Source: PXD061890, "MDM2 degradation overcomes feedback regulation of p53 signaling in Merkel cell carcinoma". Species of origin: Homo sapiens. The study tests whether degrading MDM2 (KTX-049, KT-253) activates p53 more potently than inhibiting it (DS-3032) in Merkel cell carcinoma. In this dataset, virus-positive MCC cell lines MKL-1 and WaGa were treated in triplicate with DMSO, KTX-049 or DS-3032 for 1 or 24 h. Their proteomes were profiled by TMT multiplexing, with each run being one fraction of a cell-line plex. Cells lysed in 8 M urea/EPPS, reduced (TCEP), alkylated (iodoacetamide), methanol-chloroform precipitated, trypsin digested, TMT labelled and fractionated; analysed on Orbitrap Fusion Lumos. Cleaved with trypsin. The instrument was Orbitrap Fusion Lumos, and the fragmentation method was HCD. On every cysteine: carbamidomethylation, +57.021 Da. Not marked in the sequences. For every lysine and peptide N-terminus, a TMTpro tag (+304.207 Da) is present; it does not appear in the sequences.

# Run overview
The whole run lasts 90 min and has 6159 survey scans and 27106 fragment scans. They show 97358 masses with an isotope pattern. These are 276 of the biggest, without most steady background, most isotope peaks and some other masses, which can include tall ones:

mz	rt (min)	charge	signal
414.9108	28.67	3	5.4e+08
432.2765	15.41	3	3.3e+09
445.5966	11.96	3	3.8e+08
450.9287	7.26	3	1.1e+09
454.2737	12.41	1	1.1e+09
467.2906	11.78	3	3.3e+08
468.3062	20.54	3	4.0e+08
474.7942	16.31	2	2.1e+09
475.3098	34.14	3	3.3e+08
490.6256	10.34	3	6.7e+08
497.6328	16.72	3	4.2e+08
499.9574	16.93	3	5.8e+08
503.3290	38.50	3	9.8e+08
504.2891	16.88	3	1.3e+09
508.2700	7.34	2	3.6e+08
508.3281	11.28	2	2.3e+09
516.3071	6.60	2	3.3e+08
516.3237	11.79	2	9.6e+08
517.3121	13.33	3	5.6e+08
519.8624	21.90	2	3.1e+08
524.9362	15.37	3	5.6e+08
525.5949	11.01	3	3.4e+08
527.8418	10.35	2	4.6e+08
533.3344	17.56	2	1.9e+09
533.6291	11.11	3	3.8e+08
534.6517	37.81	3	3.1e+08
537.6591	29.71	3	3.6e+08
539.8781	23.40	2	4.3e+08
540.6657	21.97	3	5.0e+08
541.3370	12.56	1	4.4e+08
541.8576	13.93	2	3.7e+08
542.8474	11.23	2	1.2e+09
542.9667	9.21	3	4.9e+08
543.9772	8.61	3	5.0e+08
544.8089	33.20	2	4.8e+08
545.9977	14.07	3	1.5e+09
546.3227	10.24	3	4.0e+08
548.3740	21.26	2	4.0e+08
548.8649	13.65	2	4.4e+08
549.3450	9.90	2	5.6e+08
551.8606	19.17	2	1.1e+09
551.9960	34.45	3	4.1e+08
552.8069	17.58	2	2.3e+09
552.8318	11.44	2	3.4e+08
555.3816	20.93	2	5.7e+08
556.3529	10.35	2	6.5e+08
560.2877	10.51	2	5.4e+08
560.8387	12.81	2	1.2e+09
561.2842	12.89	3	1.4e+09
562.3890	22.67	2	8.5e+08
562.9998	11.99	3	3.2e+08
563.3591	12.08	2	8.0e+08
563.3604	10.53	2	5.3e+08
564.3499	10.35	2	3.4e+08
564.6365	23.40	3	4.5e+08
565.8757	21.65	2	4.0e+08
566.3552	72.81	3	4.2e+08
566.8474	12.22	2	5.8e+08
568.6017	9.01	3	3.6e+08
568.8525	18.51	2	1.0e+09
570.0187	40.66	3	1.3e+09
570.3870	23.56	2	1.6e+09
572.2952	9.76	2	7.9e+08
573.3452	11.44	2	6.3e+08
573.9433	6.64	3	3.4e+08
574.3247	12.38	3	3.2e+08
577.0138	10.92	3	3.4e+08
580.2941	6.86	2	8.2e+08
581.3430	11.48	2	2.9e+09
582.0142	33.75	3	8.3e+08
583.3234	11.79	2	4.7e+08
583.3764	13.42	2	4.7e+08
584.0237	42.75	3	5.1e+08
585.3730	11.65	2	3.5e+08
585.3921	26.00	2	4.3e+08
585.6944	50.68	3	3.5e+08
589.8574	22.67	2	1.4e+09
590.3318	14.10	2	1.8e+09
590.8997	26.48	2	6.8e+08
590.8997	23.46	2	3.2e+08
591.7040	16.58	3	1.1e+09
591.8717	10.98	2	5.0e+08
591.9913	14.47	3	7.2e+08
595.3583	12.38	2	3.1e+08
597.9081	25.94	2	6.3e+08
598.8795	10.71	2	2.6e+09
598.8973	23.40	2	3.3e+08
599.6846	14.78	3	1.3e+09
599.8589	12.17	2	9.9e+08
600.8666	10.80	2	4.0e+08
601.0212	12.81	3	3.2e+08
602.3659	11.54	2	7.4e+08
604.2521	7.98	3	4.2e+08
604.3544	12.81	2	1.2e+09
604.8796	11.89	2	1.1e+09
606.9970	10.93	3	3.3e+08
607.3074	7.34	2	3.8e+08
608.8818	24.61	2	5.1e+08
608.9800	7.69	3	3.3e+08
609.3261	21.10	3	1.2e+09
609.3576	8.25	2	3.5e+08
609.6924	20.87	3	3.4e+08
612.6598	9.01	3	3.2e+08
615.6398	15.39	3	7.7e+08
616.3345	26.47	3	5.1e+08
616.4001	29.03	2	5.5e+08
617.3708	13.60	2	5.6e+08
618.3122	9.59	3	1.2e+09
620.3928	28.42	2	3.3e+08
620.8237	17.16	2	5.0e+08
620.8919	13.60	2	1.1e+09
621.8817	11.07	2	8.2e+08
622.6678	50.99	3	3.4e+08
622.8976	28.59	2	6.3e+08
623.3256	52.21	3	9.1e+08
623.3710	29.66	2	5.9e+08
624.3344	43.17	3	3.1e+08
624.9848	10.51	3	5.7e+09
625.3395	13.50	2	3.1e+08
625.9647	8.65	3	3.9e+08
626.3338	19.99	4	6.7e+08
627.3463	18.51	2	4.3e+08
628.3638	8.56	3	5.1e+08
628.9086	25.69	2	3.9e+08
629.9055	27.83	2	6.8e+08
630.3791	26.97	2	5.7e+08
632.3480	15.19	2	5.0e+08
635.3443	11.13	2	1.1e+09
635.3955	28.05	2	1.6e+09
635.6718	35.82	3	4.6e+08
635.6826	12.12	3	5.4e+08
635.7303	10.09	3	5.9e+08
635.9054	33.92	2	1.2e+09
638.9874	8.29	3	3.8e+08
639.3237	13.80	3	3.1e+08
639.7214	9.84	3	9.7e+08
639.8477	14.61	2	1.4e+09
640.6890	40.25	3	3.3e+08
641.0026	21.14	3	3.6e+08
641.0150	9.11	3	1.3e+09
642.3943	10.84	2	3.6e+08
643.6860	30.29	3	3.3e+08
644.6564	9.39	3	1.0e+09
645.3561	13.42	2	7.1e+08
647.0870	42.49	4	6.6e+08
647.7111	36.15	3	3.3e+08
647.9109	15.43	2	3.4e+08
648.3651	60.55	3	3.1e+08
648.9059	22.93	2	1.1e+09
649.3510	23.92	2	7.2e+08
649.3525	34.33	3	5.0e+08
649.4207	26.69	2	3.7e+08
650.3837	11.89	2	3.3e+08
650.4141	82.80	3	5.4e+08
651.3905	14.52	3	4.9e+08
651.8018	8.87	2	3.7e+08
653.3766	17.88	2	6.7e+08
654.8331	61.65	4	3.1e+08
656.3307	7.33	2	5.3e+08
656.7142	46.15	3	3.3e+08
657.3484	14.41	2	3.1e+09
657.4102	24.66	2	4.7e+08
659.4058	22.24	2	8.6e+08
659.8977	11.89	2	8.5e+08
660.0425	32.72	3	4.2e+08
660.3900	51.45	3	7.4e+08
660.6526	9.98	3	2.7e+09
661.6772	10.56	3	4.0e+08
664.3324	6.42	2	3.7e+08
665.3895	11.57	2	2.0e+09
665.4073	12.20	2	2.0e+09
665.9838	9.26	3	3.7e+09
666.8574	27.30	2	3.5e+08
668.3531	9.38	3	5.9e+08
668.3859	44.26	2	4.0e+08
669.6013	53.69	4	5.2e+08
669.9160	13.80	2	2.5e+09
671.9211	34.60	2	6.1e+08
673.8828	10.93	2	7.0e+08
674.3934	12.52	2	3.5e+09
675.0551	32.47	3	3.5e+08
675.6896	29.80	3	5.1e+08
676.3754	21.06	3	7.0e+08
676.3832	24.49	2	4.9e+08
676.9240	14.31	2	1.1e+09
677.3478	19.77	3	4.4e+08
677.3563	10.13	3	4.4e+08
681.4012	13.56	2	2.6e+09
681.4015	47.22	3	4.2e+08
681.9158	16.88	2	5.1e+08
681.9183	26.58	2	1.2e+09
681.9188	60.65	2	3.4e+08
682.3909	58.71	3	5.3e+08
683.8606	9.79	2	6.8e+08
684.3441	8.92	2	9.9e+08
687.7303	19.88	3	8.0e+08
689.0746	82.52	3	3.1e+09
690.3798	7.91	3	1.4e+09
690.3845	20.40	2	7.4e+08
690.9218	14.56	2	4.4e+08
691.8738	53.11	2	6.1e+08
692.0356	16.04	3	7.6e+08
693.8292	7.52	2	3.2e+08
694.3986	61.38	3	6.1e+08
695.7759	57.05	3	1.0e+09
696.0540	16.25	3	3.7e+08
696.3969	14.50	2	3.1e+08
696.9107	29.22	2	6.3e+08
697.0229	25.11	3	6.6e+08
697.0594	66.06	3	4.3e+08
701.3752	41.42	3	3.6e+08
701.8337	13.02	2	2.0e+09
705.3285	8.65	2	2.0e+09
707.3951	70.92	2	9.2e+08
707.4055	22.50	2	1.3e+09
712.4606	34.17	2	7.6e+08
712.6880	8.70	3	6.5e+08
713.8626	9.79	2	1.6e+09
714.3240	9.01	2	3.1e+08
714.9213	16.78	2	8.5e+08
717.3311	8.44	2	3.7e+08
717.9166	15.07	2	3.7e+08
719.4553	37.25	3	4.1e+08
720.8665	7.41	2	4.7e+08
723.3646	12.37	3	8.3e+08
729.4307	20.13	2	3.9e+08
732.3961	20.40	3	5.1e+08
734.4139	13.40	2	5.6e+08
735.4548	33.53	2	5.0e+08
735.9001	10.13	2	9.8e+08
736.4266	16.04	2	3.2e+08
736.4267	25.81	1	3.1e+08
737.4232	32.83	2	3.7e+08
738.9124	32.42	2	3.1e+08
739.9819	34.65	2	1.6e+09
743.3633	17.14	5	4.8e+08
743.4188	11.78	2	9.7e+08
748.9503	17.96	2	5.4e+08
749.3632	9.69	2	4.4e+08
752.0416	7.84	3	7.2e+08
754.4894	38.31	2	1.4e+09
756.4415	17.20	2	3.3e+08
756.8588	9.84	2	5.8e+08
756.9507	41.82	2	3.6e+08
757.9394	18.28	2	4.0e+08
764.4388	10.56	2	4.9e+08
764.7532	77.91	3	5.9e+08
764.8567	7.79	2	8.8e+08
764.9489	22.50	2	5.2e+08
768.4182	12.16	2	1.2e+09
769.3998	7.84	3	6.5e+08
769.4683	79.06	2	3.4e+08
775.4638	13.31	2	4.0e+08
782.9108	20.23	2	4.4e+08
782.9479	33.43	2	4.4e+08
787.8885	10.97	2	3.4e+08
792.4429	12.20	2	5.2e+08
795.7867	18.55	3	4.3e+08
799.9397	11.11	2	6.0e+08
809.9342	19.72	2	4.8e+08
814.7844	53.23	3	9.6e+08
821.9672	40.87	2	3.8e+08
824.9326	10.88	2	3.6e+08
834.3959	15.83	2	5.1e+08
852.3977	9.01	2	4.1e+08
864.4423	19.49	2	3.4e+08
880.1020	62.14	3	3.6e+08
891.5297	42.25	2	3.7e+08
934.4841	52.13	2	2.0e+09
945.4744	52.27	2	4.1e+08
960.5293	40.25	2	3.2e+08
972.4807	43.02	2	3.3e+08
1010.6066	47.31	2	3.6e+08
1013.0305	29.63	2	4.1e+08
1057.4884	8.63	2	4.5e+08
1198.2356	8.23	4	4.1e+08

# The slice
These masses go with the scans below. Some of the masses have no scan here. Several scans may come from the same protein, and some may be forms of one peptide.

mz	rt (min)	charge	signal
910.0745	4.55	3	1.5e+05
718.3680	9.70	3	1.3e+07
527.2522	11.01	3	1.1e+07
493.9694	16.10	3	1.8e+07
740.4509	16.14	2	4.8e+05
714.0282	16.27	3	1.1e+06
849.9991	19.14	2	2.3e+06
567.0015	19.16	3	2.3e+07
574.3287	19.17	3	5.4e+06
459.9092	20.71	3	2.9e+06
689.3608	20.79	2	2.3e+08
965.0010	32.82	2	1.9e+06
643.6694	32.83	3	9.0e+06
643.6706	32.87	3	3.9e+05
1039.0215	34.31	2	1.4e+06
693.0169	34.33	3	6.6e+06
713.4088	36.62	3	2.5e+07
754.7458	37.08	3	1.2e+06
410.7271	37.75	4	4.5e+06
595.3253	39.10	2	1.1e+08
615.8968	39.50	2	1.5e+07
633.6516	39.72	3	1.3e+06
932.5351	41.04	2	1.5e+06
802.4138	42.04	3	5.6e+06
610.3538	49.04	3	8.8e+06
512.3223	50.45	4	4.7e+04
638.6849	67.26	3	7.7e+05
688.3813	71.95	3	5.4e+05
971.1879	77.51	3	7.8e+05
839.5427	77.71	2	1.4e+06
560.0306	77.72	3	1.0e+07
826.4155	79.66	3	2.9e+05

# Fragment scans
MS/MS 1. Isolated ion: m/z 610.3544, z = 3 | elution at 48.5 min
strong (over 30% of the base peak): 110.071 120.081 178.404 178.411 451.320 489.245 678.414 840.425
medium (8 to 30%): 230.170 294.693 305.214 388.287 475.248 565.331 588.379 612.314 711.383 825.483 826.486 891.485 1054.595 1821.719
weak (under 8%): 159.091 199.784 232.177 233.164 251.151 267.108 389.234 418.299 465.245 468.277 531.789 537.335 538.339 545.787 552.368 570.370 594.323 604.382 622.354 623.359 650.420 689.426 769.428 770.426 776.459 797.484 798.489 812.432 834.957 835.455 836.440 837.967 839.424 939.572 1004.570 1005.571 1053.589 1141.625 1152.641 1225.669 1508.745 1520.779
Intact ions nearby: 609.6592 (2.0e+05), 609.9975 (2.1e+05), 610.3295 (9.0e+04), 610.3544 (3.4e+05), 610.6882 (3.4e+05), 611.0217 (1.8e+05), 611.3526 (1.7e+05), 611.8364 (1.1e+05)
Best hit: PYLFLDSTHK
Probability: 0.99
Peaks accounted for: y1+ (451.32); y2+ (588.38); y2++ (294.69); y3+ (689.43); y4+ (776.46); y5+ (891.49); y6+ (1004.57); b2+ (565.33); b3+ (678.41); b4+ (825.48); b6+ (1053.59); y2-H2O+ (570.37); a2+ (537.34); a3+ (650.42); a4+ (797.48); Imm-H (110.07); Imm-F (120.08); intact tag (305.21)

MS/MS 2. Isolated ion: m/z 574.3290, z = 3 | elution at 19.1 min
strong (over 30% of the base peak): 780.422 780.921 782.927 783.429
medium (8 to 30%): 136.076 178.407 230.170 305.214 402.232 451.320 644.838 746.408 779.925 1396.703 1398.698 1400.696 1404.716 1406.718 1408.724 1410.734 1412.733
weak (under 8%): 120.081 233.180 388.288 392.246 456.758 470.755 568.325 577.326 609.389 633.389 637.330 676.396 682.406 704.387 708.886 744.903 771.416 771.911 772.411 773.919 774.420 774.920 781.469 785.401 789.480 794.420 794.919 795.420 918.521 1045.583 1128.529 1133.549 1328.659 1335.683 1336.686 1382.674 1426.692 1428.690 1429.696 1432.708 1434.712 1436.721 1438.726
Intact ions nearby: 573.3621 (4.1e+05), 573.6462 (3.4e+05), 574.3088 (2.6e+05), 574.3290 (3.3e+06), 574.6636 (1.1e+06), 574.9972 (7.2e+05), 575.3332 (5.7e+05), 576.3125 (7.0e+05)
Best hit: SGQVLEVSGSK + a sodium ion in place of a proton (+21.982 Da) (site open)
Probability: 0.40
Other possibilities: another sequence or form (0.60)
Peaks accounted for: y1+ (451.32); y4+ (682.41); y5+ (781.47); y7+ (1045.58); b1+ (392.25); b3+ (577.33); b4+ (676.40); b5+ (789.48); precursor-H2O+++ (568.33); intact tag (305.21)

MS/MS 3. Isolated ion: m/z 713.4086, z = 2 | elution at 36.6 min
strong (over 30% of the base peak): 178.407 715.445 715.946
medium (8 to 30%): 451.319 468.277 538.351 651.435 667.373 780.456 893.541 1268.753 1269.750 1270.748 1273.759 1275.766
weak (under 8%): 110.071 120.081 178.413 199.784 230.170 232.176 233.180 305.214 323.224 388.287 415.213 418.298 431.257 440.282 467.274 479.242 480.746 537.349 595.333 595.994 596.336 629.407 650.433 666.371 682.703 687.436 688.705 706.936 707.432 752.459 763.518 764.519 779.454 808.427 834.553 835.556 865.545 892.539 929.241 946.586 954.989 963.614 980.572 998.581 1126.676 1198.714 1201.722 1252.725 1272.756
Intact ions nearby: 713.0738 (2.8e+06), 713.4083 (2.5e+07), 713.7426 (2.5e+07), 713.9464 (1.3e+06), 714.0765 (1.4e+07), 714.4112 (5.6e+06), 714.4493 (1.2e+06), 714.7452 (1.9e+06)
Best hit: unassigned

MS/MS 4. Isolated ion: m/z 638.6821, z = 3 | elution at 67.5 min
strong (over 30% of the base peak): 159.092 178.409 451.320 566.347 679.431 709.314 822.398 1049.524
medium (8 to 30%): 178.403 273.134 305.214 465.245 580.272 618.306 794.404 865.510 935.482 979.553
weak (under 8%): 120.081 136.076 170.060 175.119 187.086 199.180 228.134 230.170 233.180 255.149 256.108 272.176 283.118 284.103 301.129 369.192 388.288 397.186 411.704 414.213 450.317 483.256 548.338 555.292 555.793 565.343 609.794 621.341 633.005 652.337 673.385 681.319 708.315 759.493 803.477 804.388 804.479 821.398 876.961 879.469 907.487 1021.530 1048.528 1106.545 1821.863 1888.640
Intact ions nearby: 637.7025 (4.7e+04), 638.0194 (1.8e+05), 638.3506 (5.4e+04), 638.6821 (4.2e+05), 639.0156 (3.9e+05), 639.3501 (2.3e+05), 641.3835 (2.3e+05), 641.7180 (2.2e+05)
Best hit: CN[Deamidated]EIINWLDK
Probability: 0.99
Peaks accounted for: y1+ (451.32); y2+ (566.35); y3+ (679.43); y4+ (865.51); y5+ (979.55); b1+ (465.25); b2+ (580.27); b3+ (709.31); b4+ (822.40); b5+ (935.48); b6+ (1049.52); y2-H2O+ (548.34); b4-H2O+ (804.39); a3+ (681.32); a4+ (794.40); a5+ (907.49); a6+ (1021.53); precursor-NH3+++ (633.01); internal IN (228.13); internal NW-CO (273.13); internal NW (301.13); internal INW (414.21); Imm-W (159.09); intact tag (305.21)

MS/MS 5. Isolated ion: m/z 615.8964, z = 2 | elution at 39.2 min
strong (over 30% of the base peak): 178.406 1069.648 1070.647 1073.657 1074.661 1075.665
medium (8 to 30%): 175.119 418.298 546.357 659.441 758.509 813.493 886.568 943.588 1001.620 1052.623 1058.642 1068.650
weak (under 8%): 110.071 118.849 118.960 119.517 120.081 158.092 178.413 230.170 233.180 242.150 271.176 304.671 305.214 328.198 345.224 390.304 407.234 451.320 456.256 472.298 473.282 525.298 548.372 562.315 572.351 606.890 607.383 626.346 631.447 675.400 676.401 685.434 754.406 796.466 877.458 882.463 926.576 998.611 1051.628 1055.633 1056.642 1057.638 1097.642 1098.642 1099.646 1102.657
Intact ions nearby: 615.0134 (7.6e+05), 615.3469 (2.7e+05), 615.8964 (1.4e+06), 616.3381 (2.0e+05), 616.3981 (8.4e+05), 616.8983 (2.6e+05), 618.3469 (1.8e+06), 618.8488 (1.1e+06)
Best hit: LQLVQGIR
Probability: 0.99
Peaks accounted for: y1+ (175.12); y3+ (345.22); y4+ (473.28); y5+ (572.35); y6+ (685.43); y7+ (813.49); b1+ (418.30); b2+ (546.36); b3+ (659.44); b4+ (758.51); b5+ (886.57); b6+ (943.59); y1-NH3+ (158.09); y2-NH3+ (271.18); y3-NH3+ (328.20); y4-NH3+ (456.26); y7-NH3+ (796.47); a1+ (390.30); a3+ (631.45); precursor-H2O++ (606.89); precursor-NH3++ (607.38); intact tag (305.21)

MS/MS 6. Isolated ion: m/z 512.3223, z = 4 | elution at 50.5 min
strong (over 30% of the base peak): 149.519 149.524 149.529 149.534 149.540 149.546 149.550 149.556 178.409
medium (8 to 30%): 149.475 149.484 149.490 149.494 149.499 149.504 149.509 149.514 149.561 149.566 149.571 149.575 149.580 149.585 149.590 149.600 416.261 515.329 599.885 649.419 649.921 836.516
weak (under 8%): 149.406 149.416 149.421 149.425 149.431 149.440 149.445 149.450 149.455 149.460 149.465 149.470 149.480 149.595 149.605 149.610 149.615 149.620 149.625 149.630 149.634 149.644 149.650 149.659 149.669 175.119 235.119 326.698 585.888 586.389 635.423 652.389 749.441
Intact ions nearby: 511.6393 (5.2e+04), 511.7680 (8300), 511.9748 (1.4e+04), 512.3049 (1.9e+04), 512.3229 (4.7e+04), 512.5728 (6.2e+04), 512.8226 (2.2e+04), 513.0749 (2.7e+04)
Best hit: APILR[Dimethyl]PAFVPHVLQR
Probability: 0.35
Other possibilities: another sequence or form (0.65)
Peaks accounted for: y1+ (175.12); y3+ (416.26); y4+ (515.33); y5+ (652.39); y5++ (326.70); y6+ (749.44); b3+ (586.39); b8++ (599.89); b9++ (649.42); b9++ iso1 (649.92)

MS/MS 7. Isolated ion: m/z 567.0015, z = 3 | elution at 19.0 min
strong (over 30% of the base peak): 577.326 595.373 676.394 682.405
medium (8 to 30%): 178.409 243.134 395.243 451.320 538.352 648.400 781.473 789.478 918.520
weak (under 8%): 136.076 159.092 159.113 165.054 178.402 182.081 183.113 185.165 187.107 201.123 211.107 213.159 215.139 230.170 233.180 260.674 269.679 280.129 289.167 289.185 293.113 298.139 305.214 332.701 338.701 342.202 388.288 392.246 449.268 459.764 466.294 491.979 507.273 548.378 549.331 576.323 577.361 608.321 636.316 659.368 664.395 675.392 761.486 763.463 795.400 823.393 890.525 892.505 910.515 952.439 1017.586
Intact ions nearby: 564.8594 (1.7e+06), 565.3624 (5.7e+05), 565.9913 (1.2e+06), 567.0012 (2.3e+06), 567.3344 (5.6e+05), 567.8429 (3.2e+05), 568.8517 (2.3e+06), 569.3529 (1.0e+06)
Best hit: SGQVLEVSGSK
Probability: 0.99
Peaks accounted for: y1+ (451.32); y2+ (538.35); y2++ (269.68); y3+ (595.37); y4+ (682.41); y5+ (781.47); y6+ (910.52); b1+ (392.25); b2+ (449.27); b3+ (577.33); b4+ (676.39); b5+ (789.48); b6+ (918.52); b7+ (1017.59); y2-H2O++ (260.67); y3-H2O+ (577.36); y3-H2O++ (289.19); y4-H2O+ (664.40); y4-H2O++ (332.70); y5-H2O+ (763.46); y6-H2O+ (892.51); b4-NH3+ (659.37); a3+ (549.33); a4+ (648.40); a5+ (761.49); a6+ (890.53); internal VS-CO (159.11); internal VL-CO (185.17); internal VS (187.11); internal VL (213.16); internal LE-CO (215.14); internal LE (243.13); internal VLE (342.20); intact tag (305.21)

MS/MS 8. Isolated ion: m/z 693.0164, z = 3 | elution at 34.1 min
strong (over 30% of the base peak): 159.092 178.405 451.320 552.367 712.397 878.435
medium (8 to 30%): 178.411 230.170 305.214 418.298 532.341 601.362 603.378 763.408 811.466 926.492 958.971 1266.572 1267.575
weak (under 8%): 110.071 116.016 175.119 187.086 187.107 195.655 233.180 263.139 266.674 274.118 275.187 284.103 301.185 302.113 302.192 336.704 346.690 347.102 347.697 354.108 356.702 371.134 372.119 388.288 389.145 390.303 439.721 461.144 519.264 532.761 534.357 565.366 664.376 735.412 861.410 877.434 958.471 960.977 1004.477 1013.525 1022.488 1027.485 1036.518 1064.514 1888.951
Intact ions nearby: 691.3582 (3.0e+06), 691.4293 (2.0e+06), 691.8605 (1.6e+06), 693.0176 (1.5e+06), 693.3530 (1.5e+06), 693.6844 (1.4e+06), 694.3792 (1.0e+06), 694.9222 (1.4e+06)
Best hit: INCADWSDVCTK
Probability: 0.98
Peaks accounted for: y1+ (451.32); y2+ (552.37); y3+ (712.40); y3++ (356.70); y4+ (811.47); y5+ (926.49); y6+ (1013.53); b1+ (418.30); b2+ (532.34); b4+ (763.41); b5+ (878.44); b6+ (1064.51); b8+ (1266.57); y2-H2O+ (534.36); y3-H2O++ (347.70); b5-NH3+ (861.41); a1+ (390.30); a3+ (664.38); a4+ (735.41); a6+ (1036.52); internal WS (274.12); internal DW (302.11); internal CAD (347.10); internal DWS-H2O (371.13); internal DWS (389.15); internal NCAD (461.14); Imm-W (159.09); intact tag (305.21); b8+ iso1 (1267.58)

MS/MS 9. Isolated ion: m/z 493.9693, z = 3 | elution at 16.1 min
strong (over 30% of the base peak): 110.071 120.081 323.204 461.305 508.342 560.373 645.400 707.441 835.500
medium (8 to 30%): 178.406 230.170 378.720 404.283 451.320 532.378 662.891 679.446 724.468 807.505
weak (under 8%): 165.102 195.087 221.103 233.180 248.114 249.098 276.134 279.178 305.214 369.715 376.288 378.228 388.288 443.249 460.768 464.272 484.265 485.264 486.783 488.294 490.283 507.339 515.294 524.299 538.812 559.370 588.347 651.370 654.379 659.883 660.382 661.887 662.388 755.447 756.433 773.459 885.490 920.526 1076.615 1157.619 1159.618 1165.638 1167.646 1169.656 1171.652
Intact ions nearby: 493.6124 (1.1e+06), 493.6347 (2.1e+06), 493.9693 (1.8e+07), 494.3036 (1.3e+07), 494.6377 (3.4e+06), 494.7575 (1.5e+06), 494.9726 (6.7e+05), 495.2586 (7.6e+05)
Best hit: VGVFQHGK
Probability: 0.99
Peaks accounted for: y1+ (451.32); y2+ (508.34); y3+ (645.40); y3++ (323.20); y4+ (773.46); y5+ (920.53); y5++ (460.77); y7+ (1076.62); y7++ (538.81); b1+ (404.28); b2+ (461.31); b3+ (560.37); b4+ (707.44); b5+ (835.50); b6++ (486.78); b7++ (515.29); y4-H2O+ (755.45); y4-NH3+ (756.43); y4-NH3++ (378.72); a1+ (376.29); a3+ (532.38); a4+ (679.45); a5+ (807.51); precursor-NH3+++ (488.29); internal HG (195.09); internal FQ (276.13); Imm-H (110.07); Imm-F (120.08); intact tag (305.21)

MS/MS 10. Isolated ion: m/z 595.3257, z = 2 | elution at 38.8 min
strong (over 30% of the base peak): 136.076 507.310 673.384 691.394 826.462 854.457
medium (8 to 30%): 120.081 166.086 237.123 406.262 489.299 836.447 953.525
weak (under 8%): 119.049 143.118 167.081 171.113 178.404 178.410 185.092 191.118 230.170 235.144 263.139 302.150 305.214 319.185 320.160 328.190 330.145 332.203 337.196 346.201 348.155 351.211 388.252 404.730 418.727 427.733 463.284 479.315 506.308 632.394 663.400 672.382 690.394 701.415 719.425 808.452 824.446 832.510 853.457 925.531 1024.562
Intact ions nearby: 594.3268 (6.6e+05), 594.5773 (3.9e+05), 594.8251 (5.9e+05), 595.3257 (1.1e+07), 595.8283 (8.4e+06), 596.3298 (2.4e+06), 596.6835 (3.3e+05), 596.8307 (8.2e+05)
Best hit: TTPSYVAF
Probability: 0.99
Peaks accounted for: y1+ (166.09); y2+ (237.12); b1+ (406.26); b2+ (507.31); b4+ (691.39); b5+ (854.46); b6+ (953.53); b7+ (1024.56); b2-H2O+ (489.30); b4-H2O+ (673.38); b5-H2O+ (836.45); a2+ (479.32); a4+ (663.40); a5+ (826.46); a6+ (925.53); internal VA-CO (143.12); internal PS-H2O (167.08); internal VA (171.11); internal PS (185.09); internal YV-CO (235.14); internal YV (263.14); internal PSY-H2O (330.15); internal PSY (348.16); Imm-F (120.08); Imm-Y (136.08); intact tag (305.21)

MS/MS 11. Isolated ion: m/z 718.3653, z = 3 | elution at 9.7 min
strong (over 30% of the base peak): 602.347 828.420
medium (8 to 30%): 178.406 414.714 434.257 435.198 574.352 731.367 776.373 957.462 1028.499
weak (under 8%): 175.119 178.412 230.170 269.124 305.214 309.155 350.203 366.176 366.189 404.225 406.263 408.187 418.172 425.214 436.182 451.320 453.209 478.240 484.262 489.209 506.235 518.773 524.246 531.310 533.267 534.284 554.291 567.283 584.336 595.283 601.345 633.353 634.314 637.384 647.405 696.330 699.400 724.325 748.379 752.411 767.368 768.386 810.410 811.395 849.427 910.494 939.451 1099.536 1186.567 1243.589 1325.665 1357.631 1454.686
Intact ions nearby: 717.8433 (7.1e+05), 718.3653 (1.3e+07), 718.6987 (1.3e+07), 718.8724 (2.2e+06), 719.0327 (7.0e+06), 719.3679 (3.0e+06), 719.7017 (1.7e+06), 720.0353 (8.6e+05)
Best hit: EPAPPNGSAAEPPTEAASR
Probability: 0.99
Peaks accounted for: y1+ (175.12); y4+ (404.23); y5+ (533.27); y6+ (634.31); y7+ (731.37); y7++ (366.19); y8+ (828.42); y8++ (414.71); y9+ (957.46); y10+ (1028.50); y11+ (1099.54); y12+ (1186.57); y13+ (1243.59); y14+ (1357.63); y15+ (1454.69); y16++ (776.37); b1+ (434.26); b2+ (531.31); b3+ (602.35); b4+ (699.40); b6+ (910.49); b11+ (1325.67); y8-H2O+ (810.41); y8-NH3+ (811.40); y9-H2O+ (939.45); y10-NH3++ (506.24); y16-H2O++ (767.37); b3-H2O+ (584.34); a1+ (406.26); a3+ (574.35); internal PNG (269.12); internal PPN (309.16); internal PPNG (366.18); internal PPNGS (453.21); internal PPNGSA (524.25); intact tag (305.21)

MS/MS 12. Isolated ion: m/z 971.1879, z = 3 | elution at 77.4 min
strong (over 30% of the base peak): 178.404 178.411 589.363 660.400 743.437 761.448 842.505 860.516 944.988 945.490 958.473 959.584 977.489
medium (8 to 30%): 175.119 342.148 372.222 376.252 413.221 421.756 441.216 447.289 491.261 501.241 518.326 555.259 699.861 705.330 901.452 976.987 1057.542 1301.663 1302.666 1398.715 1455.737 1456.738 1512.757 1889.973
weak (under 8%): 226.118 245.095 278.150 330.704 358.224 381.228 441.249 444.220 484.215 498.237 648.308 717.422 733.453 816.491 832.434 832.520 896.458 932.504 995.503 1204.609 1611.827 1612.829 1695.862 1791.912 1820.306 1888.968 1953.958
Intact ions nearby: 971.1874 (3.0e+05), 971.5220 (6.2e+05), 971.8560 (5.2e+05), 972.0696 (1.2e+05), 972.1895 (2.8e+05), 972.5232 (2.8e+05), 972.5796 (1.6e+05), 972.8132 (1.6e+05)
Best hit: AAAAATVVPPM[Oxidation]VGGPPFVGPVGFGPGDR
Probability: 0.99
Peaks accounted for: y1+ (175.12); y4+ (444.22); y5+ (501.24); y6+ (648.31); y7+ (705.33); y9+ (901.45); y10+ (958.47); y11+ (1057.54); y12+ (1204.61); y13+ (1301.66); y14+ (1398.72); y14++ (699.86); y15+ (1455.74); y16+ (1512.76); y17+ (1611.83); y20++ (976.99); b1+ (376.25); b2+ (447.29); b3+ (518.33); b4+ (589.36); b5+ (660.40); b6+ (761.45); b7+ (860.52); b8+ (959.58); y5-NH3+ (484.22); y19-CH4SO+ (1791.91); y20-CH4SO+ (1888.97); y20-CH4SO++ (944.99); b6-H2O+ (743.44); b7-H2O+ (842.51); a6+ (733.45); a7+ (832.52); internal PM[Oxidation] (245.10); internal PPM[Oxidation] (342.15); internal VPPM[Oxidation] (441.22); internal PPFV (441.25); internal PPM[Oxidation]VG (498.24); internal PPM[Oxidation]VGG (555.26); y20-CH4SO++ iso1 (945.49); y20++ iso1 (977.49); y13+ iso1 (1302.67); y15+ iso1 (1456.74); y17+ iso1 (1612.83); y20-CH4SO+ iso1 (1889.97)

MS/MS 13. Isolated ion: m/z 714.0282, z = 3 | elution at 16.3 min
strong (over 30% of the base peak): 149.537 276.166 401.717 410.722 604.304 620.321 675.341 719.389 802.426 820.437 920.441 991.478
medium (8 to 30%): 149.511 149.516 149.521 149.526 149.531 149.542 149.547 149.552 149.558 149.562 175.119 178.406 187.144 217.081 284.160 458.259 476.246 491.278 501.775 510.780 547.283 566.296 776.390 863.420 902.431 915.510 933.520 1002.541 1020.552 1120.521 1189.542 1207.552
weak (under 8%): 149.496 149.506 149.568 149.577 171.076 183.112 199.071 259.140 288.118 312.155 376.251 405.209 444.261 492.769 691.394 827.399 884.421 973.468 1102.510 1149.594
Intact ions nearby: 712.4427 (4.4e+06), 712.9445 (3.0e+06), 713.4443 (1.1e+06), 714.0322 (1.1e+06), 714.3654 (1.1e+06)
Best hit: ADEVTLSEAGSTAGAAETR
Probability: 0.99
Peaks accounted for: y1+ (175.12); y2+ (276.17); y3+ (405.21); y4+ (476.25); y5+ (547.28); y6+ (604.30); y7+ (675.34); y8+ (776.39); y9+ (863.42); y10+ (920.44); y11+ (991.48); y12+ (1120.52); y13+ (1207.55); b1+ (376.25); b2+ (491.28); b3+ (620.32); b4+ (719.39); b5+ (820.44); b6+ (933.52); b7+ (1020.55); b8+ (1149.59); y2-NH3+ (259.14); y10-H2O+ (902.43); y11-H2O+ (973.47); y12-H2O+ (1102.51); y13-H2O+ (1189.54); b5-H2O+ (802.43); b6-H2O+ (915.51); b7-H2O+ (1002.54); a4+ (691.39); internal SE-H2O (199.07); internal SE (217.08); internal SEA (288.12)

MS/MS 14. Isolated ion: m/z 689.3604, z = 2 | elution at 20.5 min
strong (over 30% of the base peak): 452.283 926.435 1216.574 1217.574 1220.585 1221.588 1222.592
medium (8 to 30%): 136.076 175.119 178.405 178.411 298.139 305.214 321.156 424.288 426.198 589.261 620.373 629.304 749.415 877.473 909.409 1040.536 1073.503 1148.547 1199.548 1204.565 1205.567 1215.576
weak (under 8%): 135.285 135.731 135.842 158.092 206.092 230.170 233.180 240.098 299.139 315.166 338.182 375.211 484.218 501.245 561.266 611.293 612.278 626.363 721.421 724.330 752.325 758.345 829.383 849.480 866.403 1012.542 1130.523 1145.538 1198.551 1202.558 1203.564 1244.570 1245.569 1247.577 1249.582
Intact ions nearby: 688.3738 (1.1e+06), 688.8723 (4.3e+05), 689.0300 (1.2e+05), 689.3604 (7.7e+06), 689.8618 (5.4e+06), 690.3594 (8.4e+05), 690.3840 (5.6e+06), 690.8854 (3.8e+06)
Best hit: FPAEQYYR
Probability: 0.99
Peaks accounted for: y1+ (175.12); y2+ (338.18); y3+ (501.25); y4+ (629.30); y5+ (758.35); y6+ (829.38); y7+ (926.44); b1+ (452.28); b3+ (620.37); b4+ (749.42); b5+ (877.47); b6+ (1040.54); y1-NH3+ (158.09); y2-NH3+ (321.16); y3-NH3+ (484.22); y4-H2O+ (611.29); y4-NH3+ (612.28); y7-NH3+ (909.41); a1+ (424.29); a4+ (721.42); a5+ (849.48); a6+ (1012.54); internal PAE (298.14); internal PAEQ (426.20); internal PAEQY (589.26); internal PAEQYY (752.33); Imm-Y (136.08); intact tag (305.21)

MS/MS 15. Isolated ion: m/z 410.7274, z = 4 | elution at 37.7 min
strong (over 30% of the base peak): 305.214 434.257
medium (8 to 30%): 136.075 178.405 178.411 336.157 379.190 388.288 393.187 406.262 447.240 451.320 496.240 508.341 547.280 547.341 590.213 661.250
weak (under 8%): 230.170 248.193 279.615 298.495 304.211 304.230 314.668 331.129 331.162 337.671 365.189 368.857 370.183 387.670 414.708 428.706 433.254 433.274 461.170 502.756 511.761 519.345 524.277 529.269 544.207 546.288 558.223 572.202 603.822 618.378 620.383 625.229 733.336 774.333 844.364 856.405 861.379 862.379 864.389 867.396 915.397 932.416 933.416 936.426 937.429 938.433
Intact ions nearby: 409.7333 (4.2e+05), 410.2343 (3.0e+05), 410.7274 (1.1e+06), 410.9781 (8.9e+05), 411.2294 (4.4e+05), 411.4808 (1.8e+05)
Best hit: EIAEAYLGK and a calcium ion in place of two protons (+37.947 Da), position not fixed by the fragments
Probability: 0.90
Peaks accounted for: y1+ (451.32); y2+ (508.34); y6++ (511.76); y7++ (547.28); y8++ (603.82); b1+ (434.26); b2+ (547.34); b3+ (618.38); b5+ (856.41); y6-H2O++ (502.76); a1+ (406.26); a2+ (519.35); Imm-Y (136.08); intact tag (305.21)

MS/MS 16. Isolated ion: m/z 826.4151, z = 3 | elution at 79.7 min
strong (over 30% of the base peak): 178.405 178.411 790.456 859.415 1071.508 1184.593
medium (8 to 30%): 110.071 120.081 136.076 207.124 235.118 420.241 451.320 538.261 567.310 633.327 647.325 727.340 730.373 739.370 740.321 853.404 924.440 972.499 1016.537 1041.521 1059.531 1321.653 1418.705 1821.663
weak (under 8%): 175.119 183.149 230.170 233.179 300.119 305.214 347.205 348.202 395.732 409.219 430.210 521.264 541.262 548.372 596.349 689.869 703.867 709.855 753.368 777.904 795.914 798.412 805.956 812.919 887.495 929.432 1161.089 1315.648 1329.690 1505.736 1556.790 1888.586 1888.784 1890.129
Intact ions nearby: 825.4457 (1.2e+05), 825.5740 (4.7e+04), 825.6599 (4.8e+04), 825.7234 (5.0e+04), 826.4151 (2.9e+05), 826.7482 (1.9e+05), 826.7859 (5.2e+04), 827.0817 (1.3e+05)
Best hit: N[Deamidated]FYELSPHIFALSDEAYR
Probability: 0.99
Peaks accounted for: y1+ (175.12); y3+ (409.22); y4+ (538.26); y6+ (740.32); y7+ (853.40); y8+ (924.44); y9+ (1071.51); y10+ (1184.59); y11+ (1321.65); y12+ (1418.71); y12++ (709.86); y13+ (1505.74); y13++ (753.37); b1+ (420.24); b2+ (567.31); b3+ (730.37); b4+ (859.42); b5+ (972.50); b6+ (1059.53); b8++ (647.33); b9++ (703.87); b11++ (812.92); b6-H2O+ (1041.52); internal PH-CO (207.12); internal PH (235.12); internal PHI (348.20); Imm-H (110.07); Imm-F (120.08); Imm-Y (136.08); intact tag (305.21)

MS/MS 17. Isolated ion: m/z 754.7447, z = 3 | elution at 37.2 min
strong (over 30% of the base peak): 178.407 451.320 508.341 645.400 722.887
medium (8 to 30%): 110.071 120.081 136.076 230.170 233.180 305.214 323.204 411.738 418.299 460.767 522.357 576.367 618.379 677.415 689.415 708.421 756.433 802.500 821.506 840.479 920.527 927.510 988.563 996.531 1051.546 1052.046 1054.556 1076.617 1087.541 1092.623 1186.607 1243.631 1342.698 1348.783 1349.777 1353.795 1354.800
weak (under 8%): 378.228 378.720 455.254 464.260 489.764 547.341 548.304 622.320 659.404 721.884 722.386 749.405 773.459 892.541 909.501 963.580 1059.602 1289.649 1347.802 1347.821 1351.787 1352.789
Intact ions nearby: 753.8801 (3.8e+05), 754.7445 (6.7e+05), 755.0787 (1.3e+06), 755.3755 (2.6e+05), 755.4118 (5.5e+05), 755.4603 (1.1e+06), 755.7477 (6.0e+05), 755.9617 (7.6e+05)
Relative to scan 9, this peptide measures about 782.33 Da heavier. Shared peaks include that scan's y1+, y2+, y3+, y3++, y4+, y5+, y5++ and y7+. Shifted by that mass: that scan's b1+ to 1186.61 (b8+ here), b2+ to 1243.63 (b9+ here), b3+ to 1342.70 (b10+ here).
Best hit: LGTTYSCVGVFQHGK
Probability: 0.99
Peaks accounted for: y1+ (451.32); y2+ (508.34); y3+ (645.40); y3++ (323.20); y4+ (773.46); y5+ (920.53); y5++ (460.77); y7+ (1076.62); b1+ (418.30); b3+ (576.37); b4+ (677.42); b5+ (840.48); b6+ (927.51); b7+ (1087.54); b8+ (1186.61); b9+ (1243.63); b10+ (1342.70); y4-NH3+ (756.43); y4-NH3++ (378.72); b4-H2O+ (659.40); b6-H2O+ (909.50); Imm-H (110.07); Imm-F (120.08); Imm-Y (136.08); intact tag (305.21)

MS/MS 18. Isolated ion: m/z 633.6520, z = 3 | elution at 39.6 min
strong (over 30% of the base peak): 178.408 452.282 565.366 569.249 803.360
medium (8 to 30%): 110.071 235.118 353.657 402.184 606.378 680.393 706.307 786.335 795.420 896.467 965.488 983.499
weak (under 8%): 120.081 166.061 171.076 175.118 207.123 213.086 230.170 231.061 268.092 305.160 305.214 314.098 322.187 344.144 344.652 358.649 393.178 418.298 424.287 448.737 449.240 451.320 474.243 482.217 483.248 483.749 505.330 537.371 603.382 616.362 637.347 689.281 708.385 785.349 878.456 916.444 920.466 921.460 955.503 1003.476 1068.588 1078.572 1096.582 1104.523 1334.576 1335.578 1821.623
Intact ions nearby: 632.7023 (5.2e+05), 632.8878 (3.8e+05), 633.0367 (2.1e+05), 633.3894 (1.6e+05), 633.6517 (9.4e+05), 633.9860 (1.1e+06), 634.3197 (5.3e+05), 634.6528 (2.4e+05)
Best hit: FLN[Deamidated]DTSLPHSCFR
Probability: 0.99
Peaks accounted for: y1+ (175.12); y2+ (322.19); y3+ (482.22); y4+ (569.25); y5+ (706.31); y5++ (353.66); y6+ (803.36); y6++ (402.18); y7+ (916.44); y8+ (1003.48); y9+ (1104.52); y11+ (1334.58); b1+ (452.28); b2+ (565.37); b3+ (680.39); b4+ (795.42); b5+ (896.47); b6+ (983.50); b7+ (1096.58); y2-NH3+ (305.16); y5-NH3+ (689.28); y5-H2O++ (344.65); y6-H2O+ (785.35); y6-NH3+ (786.34); y6-H2O++ (393.18); b5-H2O+ (878.46); b6-H2O+ (965.49); b7-H2O+ (1078.57); a1+ (424.29); a2+ (537.37); a6+ (955.50); a7+ (1068.59); internal PH-CO (207.12); internal N[Deamidated]D (231.06); internal PH (235.12); internal LN[Deamidated]D (344.14); Imm-H (110.07); Imm-F (120.08); intact tag (305.21); y11+ iso1 (1335.58)

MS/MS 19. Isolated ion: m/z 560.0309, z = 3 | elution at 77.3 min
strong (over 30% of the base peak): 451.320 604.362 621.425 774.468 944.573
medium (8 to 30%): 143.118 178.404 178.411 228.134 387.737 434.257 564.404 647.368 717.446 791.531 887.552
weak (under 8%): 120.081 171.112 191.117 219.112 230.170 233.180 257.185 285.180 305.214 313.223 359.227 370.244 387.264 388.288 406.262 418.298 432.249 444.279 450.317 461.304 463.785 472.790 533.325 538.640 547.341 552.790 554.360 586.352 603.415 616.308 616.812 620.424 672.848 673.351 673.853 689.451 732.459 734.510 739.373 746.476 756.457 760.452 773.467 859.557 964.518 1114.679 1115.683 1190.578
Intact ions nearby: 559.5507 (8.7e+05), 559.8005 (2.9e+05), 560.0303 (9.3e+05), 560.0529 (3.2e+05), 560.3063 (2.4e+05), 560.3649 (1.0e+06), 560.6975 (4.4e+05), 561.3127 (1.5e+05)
Best hit: ELGLGLGLGLK
Probability: 0.99
Peaks accounted for: y1+ (451.32); y2+ (564.40); y3+ (621.43); y4+ (734.51); y5+ (791.53); b1+ (434.26); b2+ (547.34); b3+ (604.36); b4+ (717.45); b5+ (774.47); b6+ (887.55); b7+ (944.57); b9+ (1114.68); y3-H2O+ (603.42); b3-H2O+ (586.35); b5-H2O+ (756.46); a1+ (406.26); a4+ (689.45); a5+ (746.48); a6+ (859.56); precursor-NH3+++ (554.36); internal LG-CO (143.12); internal LG (171.11); internal GLG (228.13); intact tag (305.21); b9+ iso1 (1115.68)

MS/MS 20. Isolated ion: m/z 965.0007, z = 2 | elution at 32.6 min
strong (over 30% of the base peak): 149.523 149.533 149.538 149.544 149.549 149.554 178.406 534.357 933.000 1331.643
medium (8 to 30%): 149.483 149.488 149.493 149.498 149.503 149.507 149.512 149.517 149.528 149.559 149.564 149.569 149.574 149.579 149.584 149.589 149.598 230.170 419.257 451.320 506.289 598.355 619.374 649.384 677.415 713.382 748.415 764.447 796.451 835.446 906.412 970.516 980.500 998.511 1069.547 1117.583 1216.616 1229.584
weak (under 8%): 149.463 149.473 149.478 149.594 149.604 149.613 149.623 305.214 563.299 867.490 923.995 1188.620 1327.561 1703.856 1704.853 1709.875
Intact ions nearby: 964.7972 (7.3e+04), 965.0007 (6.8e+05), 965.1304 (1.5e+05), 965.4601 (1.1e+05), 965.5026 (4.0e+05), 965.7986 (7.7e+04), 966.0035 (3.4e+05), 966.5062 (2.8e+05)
Best hit: NSLESYAFN[Deamidated]M[Oxidation]K
Probability: 0.99
Peaks accounted for: y1+ (451.32); y2+ (598.36); y3+ (713.38); b1+ (419.26); b2+ (506.29); b3+ (619.37); b4+ (748.42); b5+ (835.45); b6+ (998.51); b7+ (1069.55); b8+ (1216.62); b9+ (1331.64); y2-CH4SO+ (534.36); y3-CH4SO+ (649.38); y4-CH4SO+ (796.45); y5-CH4SO+ (867.49); y7-CH4SO+ (1117.58); b6-H2O+ (980.50); a6+ (970.52); a8+ (1188.62); precursor-CH4SO++ (933.00); intact tag (305.21)

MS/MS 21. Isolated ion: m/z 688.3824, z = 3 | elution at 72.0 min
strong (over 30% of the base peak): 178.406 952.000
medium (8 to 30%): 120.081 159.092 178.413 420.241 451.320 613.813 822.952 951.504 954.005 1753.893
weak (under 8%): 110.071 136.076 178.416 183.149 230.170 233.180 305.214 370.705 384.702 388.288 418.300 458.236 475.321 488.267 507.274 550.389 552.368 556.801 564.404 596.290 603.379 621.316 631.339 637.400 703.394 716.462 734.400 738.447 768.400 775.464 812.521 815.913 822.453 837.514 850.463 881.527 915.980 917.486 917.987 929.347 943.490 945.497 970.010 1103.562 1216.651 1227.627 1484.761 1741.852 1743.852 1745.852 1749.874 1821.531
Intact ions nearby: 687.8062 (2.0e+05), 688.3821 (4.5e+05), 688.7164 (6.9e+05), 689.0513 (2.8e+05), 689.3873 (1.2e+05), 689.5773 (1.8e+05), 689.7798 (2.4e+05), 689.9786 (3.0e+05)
Best hit: DSNLLLEDVTWK and a sodium ion in place of a proton (+21.982 Da), position not fixed by the fragments
Probability: 0.90
Peaks accounted for: y1+ (451.32); y2+ (637.40); y3+ (738.45); y4+ (837.51); y6+ (1103.56); y7+ (1216.65); y11++ (822.45); b1+ (420.24); b2+ (507.27); b3+ (621.32); b4+ (734.40); Imm-W (159.09); intact tag (305.21); y11++ iso1 (822.95)

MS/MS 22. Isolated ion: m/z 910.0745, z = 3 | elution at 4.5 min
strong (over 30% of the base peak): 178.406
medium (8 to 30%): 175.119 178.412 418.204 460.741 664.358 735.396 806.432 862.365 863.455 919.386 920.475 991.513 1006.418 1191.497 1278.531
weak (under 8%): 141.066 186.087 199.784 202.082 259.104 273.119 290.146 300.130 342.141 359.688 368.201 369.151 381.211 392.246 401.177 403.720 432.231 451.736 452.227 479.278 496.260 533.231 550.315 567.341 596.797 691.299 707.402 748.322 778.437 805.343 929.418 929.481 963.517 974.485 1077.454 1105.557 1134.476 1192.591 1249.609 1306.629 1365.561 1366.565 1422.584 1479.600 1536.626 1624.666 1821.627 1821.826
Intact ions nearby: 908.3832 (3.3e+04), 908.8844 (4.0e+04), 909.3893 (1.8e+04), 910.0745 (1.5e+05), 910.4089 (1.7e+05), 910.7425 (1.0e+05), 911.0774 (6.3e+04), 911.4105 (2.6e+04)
Best hit: SSANAAGGANSGGGSSGGASGGGGGTDQDR
Probability: 0.99
Peaks accounted for: y1+ (175.12); y2+ (290.15); y3+ (418.20); y4+ (533.23); y6+ (691.30); y7+ (748.32); y8+ (805.34); y9+ (862.37); y10+ (919.39); y11+ (1006.42); y12+ (1077.45); y13+ (1134.48); y14+ (1191.50); y15+ (1278.53); y16+ (1365.56); y17+ (1422.58); y18+ (1479.60); y19+ (1536.63); b1+ (392.25); b2+ (479.28); b3+ (550.32); b4+ (664.36); b5+ (735.40); b6+ (806.43); b7+ (863.46); b8+ (920.48); b9+ (991.51); b10+ (1105.56); b11+ (1192.59); b12+ (1249.61); b13+ (1306.63); y2-NH3+ (273.12); y3-NH3+ (401.18); b9-NH3+ (974.49); a5+ (707.40); a6+ (778.44); a9+ (963.52); internal AN (186.09); internal NS (202.08); internal NSG (259.10); internal GGAN (300.13)

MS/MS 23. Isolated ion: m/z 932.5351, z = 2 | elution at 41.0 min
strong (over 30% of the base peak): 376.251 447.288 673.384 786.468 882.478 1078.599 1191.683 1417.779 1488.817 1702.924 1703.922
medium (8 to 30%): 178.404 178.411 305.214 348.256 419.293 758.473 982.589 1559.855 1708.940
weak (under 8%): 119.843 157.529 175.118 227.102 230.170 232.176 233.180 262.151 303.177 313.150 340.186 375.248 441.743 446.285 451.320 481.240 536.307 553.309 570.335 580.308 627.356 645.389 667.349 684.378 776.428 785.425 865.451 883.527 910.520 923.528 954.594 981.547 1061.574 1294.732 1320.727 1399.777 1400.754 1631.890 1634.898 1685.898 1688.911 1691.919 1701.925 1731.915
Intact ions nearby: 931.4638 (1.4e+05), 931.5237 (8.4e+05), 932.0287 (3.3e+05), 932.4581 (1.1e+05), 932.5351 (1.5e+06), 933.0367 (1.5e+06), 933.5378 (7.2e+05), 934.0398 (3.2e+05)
Best hit: AAPELPVPTGGPAVGAR
Probability: 0.99
Peaks accounted for: y1+ (175.12); y3+ (303.18); y6+ (570.34); y7+ (627.36); y8+ (684.38); y9+ (785.43); y10+ (882.48); y10++ (441.74); y11+ (981.55); y12+ (1078.60); y13+ (1191.68); y14+ (1320.73); y15+ (1417.78); y16+ (1488.82); b1+ (376.25); b2+ (447.29); b4+ (673.38); b5+ (786.47); b6+ (883.53); b7+ (982.59); b11+ (1294.73); y6-NH3+ (553.31); y8-NH3+ (667.35); y10-NH3+ (865.45); y12-NH3+ (1061.57); y15-H2O+ (1399.78); y15-NH3+ (1400.75); a1+ (348.26); a2+ (419.29); a4+ (645.39); a5+ (758.47); a7+ (954.59); precursor-H2O++ (923.53); internal PE (227.10); internal PTGG (313.15); internal PEL (340.19); internal PTGGPA (481.24); internal PELPV (536.31); intact tag (305.21)

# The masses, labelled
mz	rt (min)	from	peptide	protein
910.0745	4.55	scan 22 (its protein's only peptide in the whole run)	SSANAAGGANSGGGSSGGASGGGGGTDQDR	SOX3 (rests on one peptide)
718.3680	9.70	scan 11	EPAPPNGSAAEPPTEAASR	PALM
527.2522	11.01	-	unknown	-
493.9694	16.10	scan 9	VGVFQHGK	HSPA8 (or a close relative)
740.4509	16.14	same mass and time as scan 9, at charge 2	VGVFQHGK	HSPA8 (or a close relative)
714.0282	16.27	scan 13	ADEVTLSEAGSTAGAAETR	PALM
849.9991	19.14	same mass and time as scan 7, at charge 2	SGQVLEVSGSK	ATP6V1B2
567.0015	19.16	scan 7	SGQVLEVSGSK	ATP6V1B2
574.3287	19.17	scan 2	SGQVLEVSGSK, carrying a sodium ion in place of a proton (+21.982 Da) at an undetermined site (only a guess)	ATP6V1B2, if the peptide is right
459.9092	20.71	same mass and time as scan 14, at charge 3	FPAEQYYR	TSN
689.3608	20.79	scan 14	FPAEQYYR	TSN
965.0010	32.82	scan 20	NSLESYAFN[Deamidated]M[Oxidation]K	HSPA8
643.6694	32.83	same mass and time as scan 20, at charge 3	NSLESYAFN[Deamidated]M[Oxidation]K	HSPA8
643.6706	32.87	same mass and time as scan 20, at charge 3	NSLESYAFN[Deamidated]M[Oxidation]K	HSPA8
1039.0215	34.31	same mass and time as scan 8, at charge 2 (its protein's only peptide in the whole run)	INCADWSDVCTK	TXNDC16 (rests on one peptide)
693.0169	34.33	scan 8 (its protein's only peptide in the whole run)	INCADWSDVCTK	TXNDC16 (rests on one peptide)
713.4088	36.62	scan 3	unknown	-
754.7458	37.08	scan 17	LGTTYSCVGVFQHGK	HSPA8 (or a close relative)
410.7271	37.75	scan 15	EIAEAYLGK with a calcium ion in place of two protons (+37.947 Da) (unlocalised)	HSPA8
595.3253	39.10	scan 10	TTPSYVAF	HSPA8 (or a close relative)
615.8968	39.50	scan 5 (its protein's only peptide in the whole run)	LQLVQGIR	PATL1 (rests on one peptide)
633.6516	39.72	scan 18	FLN[Deamidated]DTSLPHSCFR	MYO1B
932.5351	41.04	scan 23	AAPELPVPTGGPAVGAR	ATP6V1B2
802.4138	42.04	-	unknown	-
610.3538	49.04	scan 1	PYLFLDSTHK	MYO1B
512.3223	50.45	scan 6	APILR[Dimethyl]PAFVPHVLQR (only a guess)	RBM42, if the peptide is right
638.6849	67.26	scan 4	CN[Deamidated]EIINWLDK	HSPA8
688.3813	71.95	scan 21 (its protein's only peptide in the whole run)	DSNLLLEDVTWK, carrying a sodium ion in place of a proton (+21.982 Da) at an undetermined site	PDPR (rests on one peptide)
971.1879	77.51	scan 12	AAAAATVVPPM[Oxidation]VGGPPFVGPVGFGPGDR	RBM42
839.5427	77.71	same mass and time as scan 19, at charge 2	ELGLGLGLGLK	RBM42
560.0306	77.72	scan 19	ELGLGLGLGLK	RBM42
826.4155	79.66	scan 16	N[Deamidated]FYELSPHIFALSDEAYR	MYO1B

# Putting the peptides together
- Scans 1, 16 and 18: 3 peptides of Unconventional myosin-Ib (MYO1B, O43795). These scans cover residues 76-93, 499-511 and 903-912 of its 1136 residues.
- Scans 4, 9, 10, 15, 17 and 20: 6 peptides of Heat shock cognate 71 kDa protein (HSPA8, P11142). These scans cover residues 11-25, 37-44, 129-137, 540-550 and 574-583 of its 646 residues. 3 of the peptides could also come from a close relative.
- Scans 7 and 23: 2 peptides of V-type proton ATPase subunit B, brain isoform (ATP6V1B2, P21281). These scans cover residues 13-29 and 83-93 of its 511 residues. Scan 2 may belong here too.
- Scans 11 and 13: 2 peptides of Paralemmin-1 (PALM, O75781). These scans cover residues 239-257 and 339-357 of its 387 residues.
- Scans 12 and 19: 2 peptides of RNA-binding protein 42 (RBM42, Q9BTD8). These scans cover residues 103-130 and 236-246 of its 480 residues. Scan 6 may belong here too.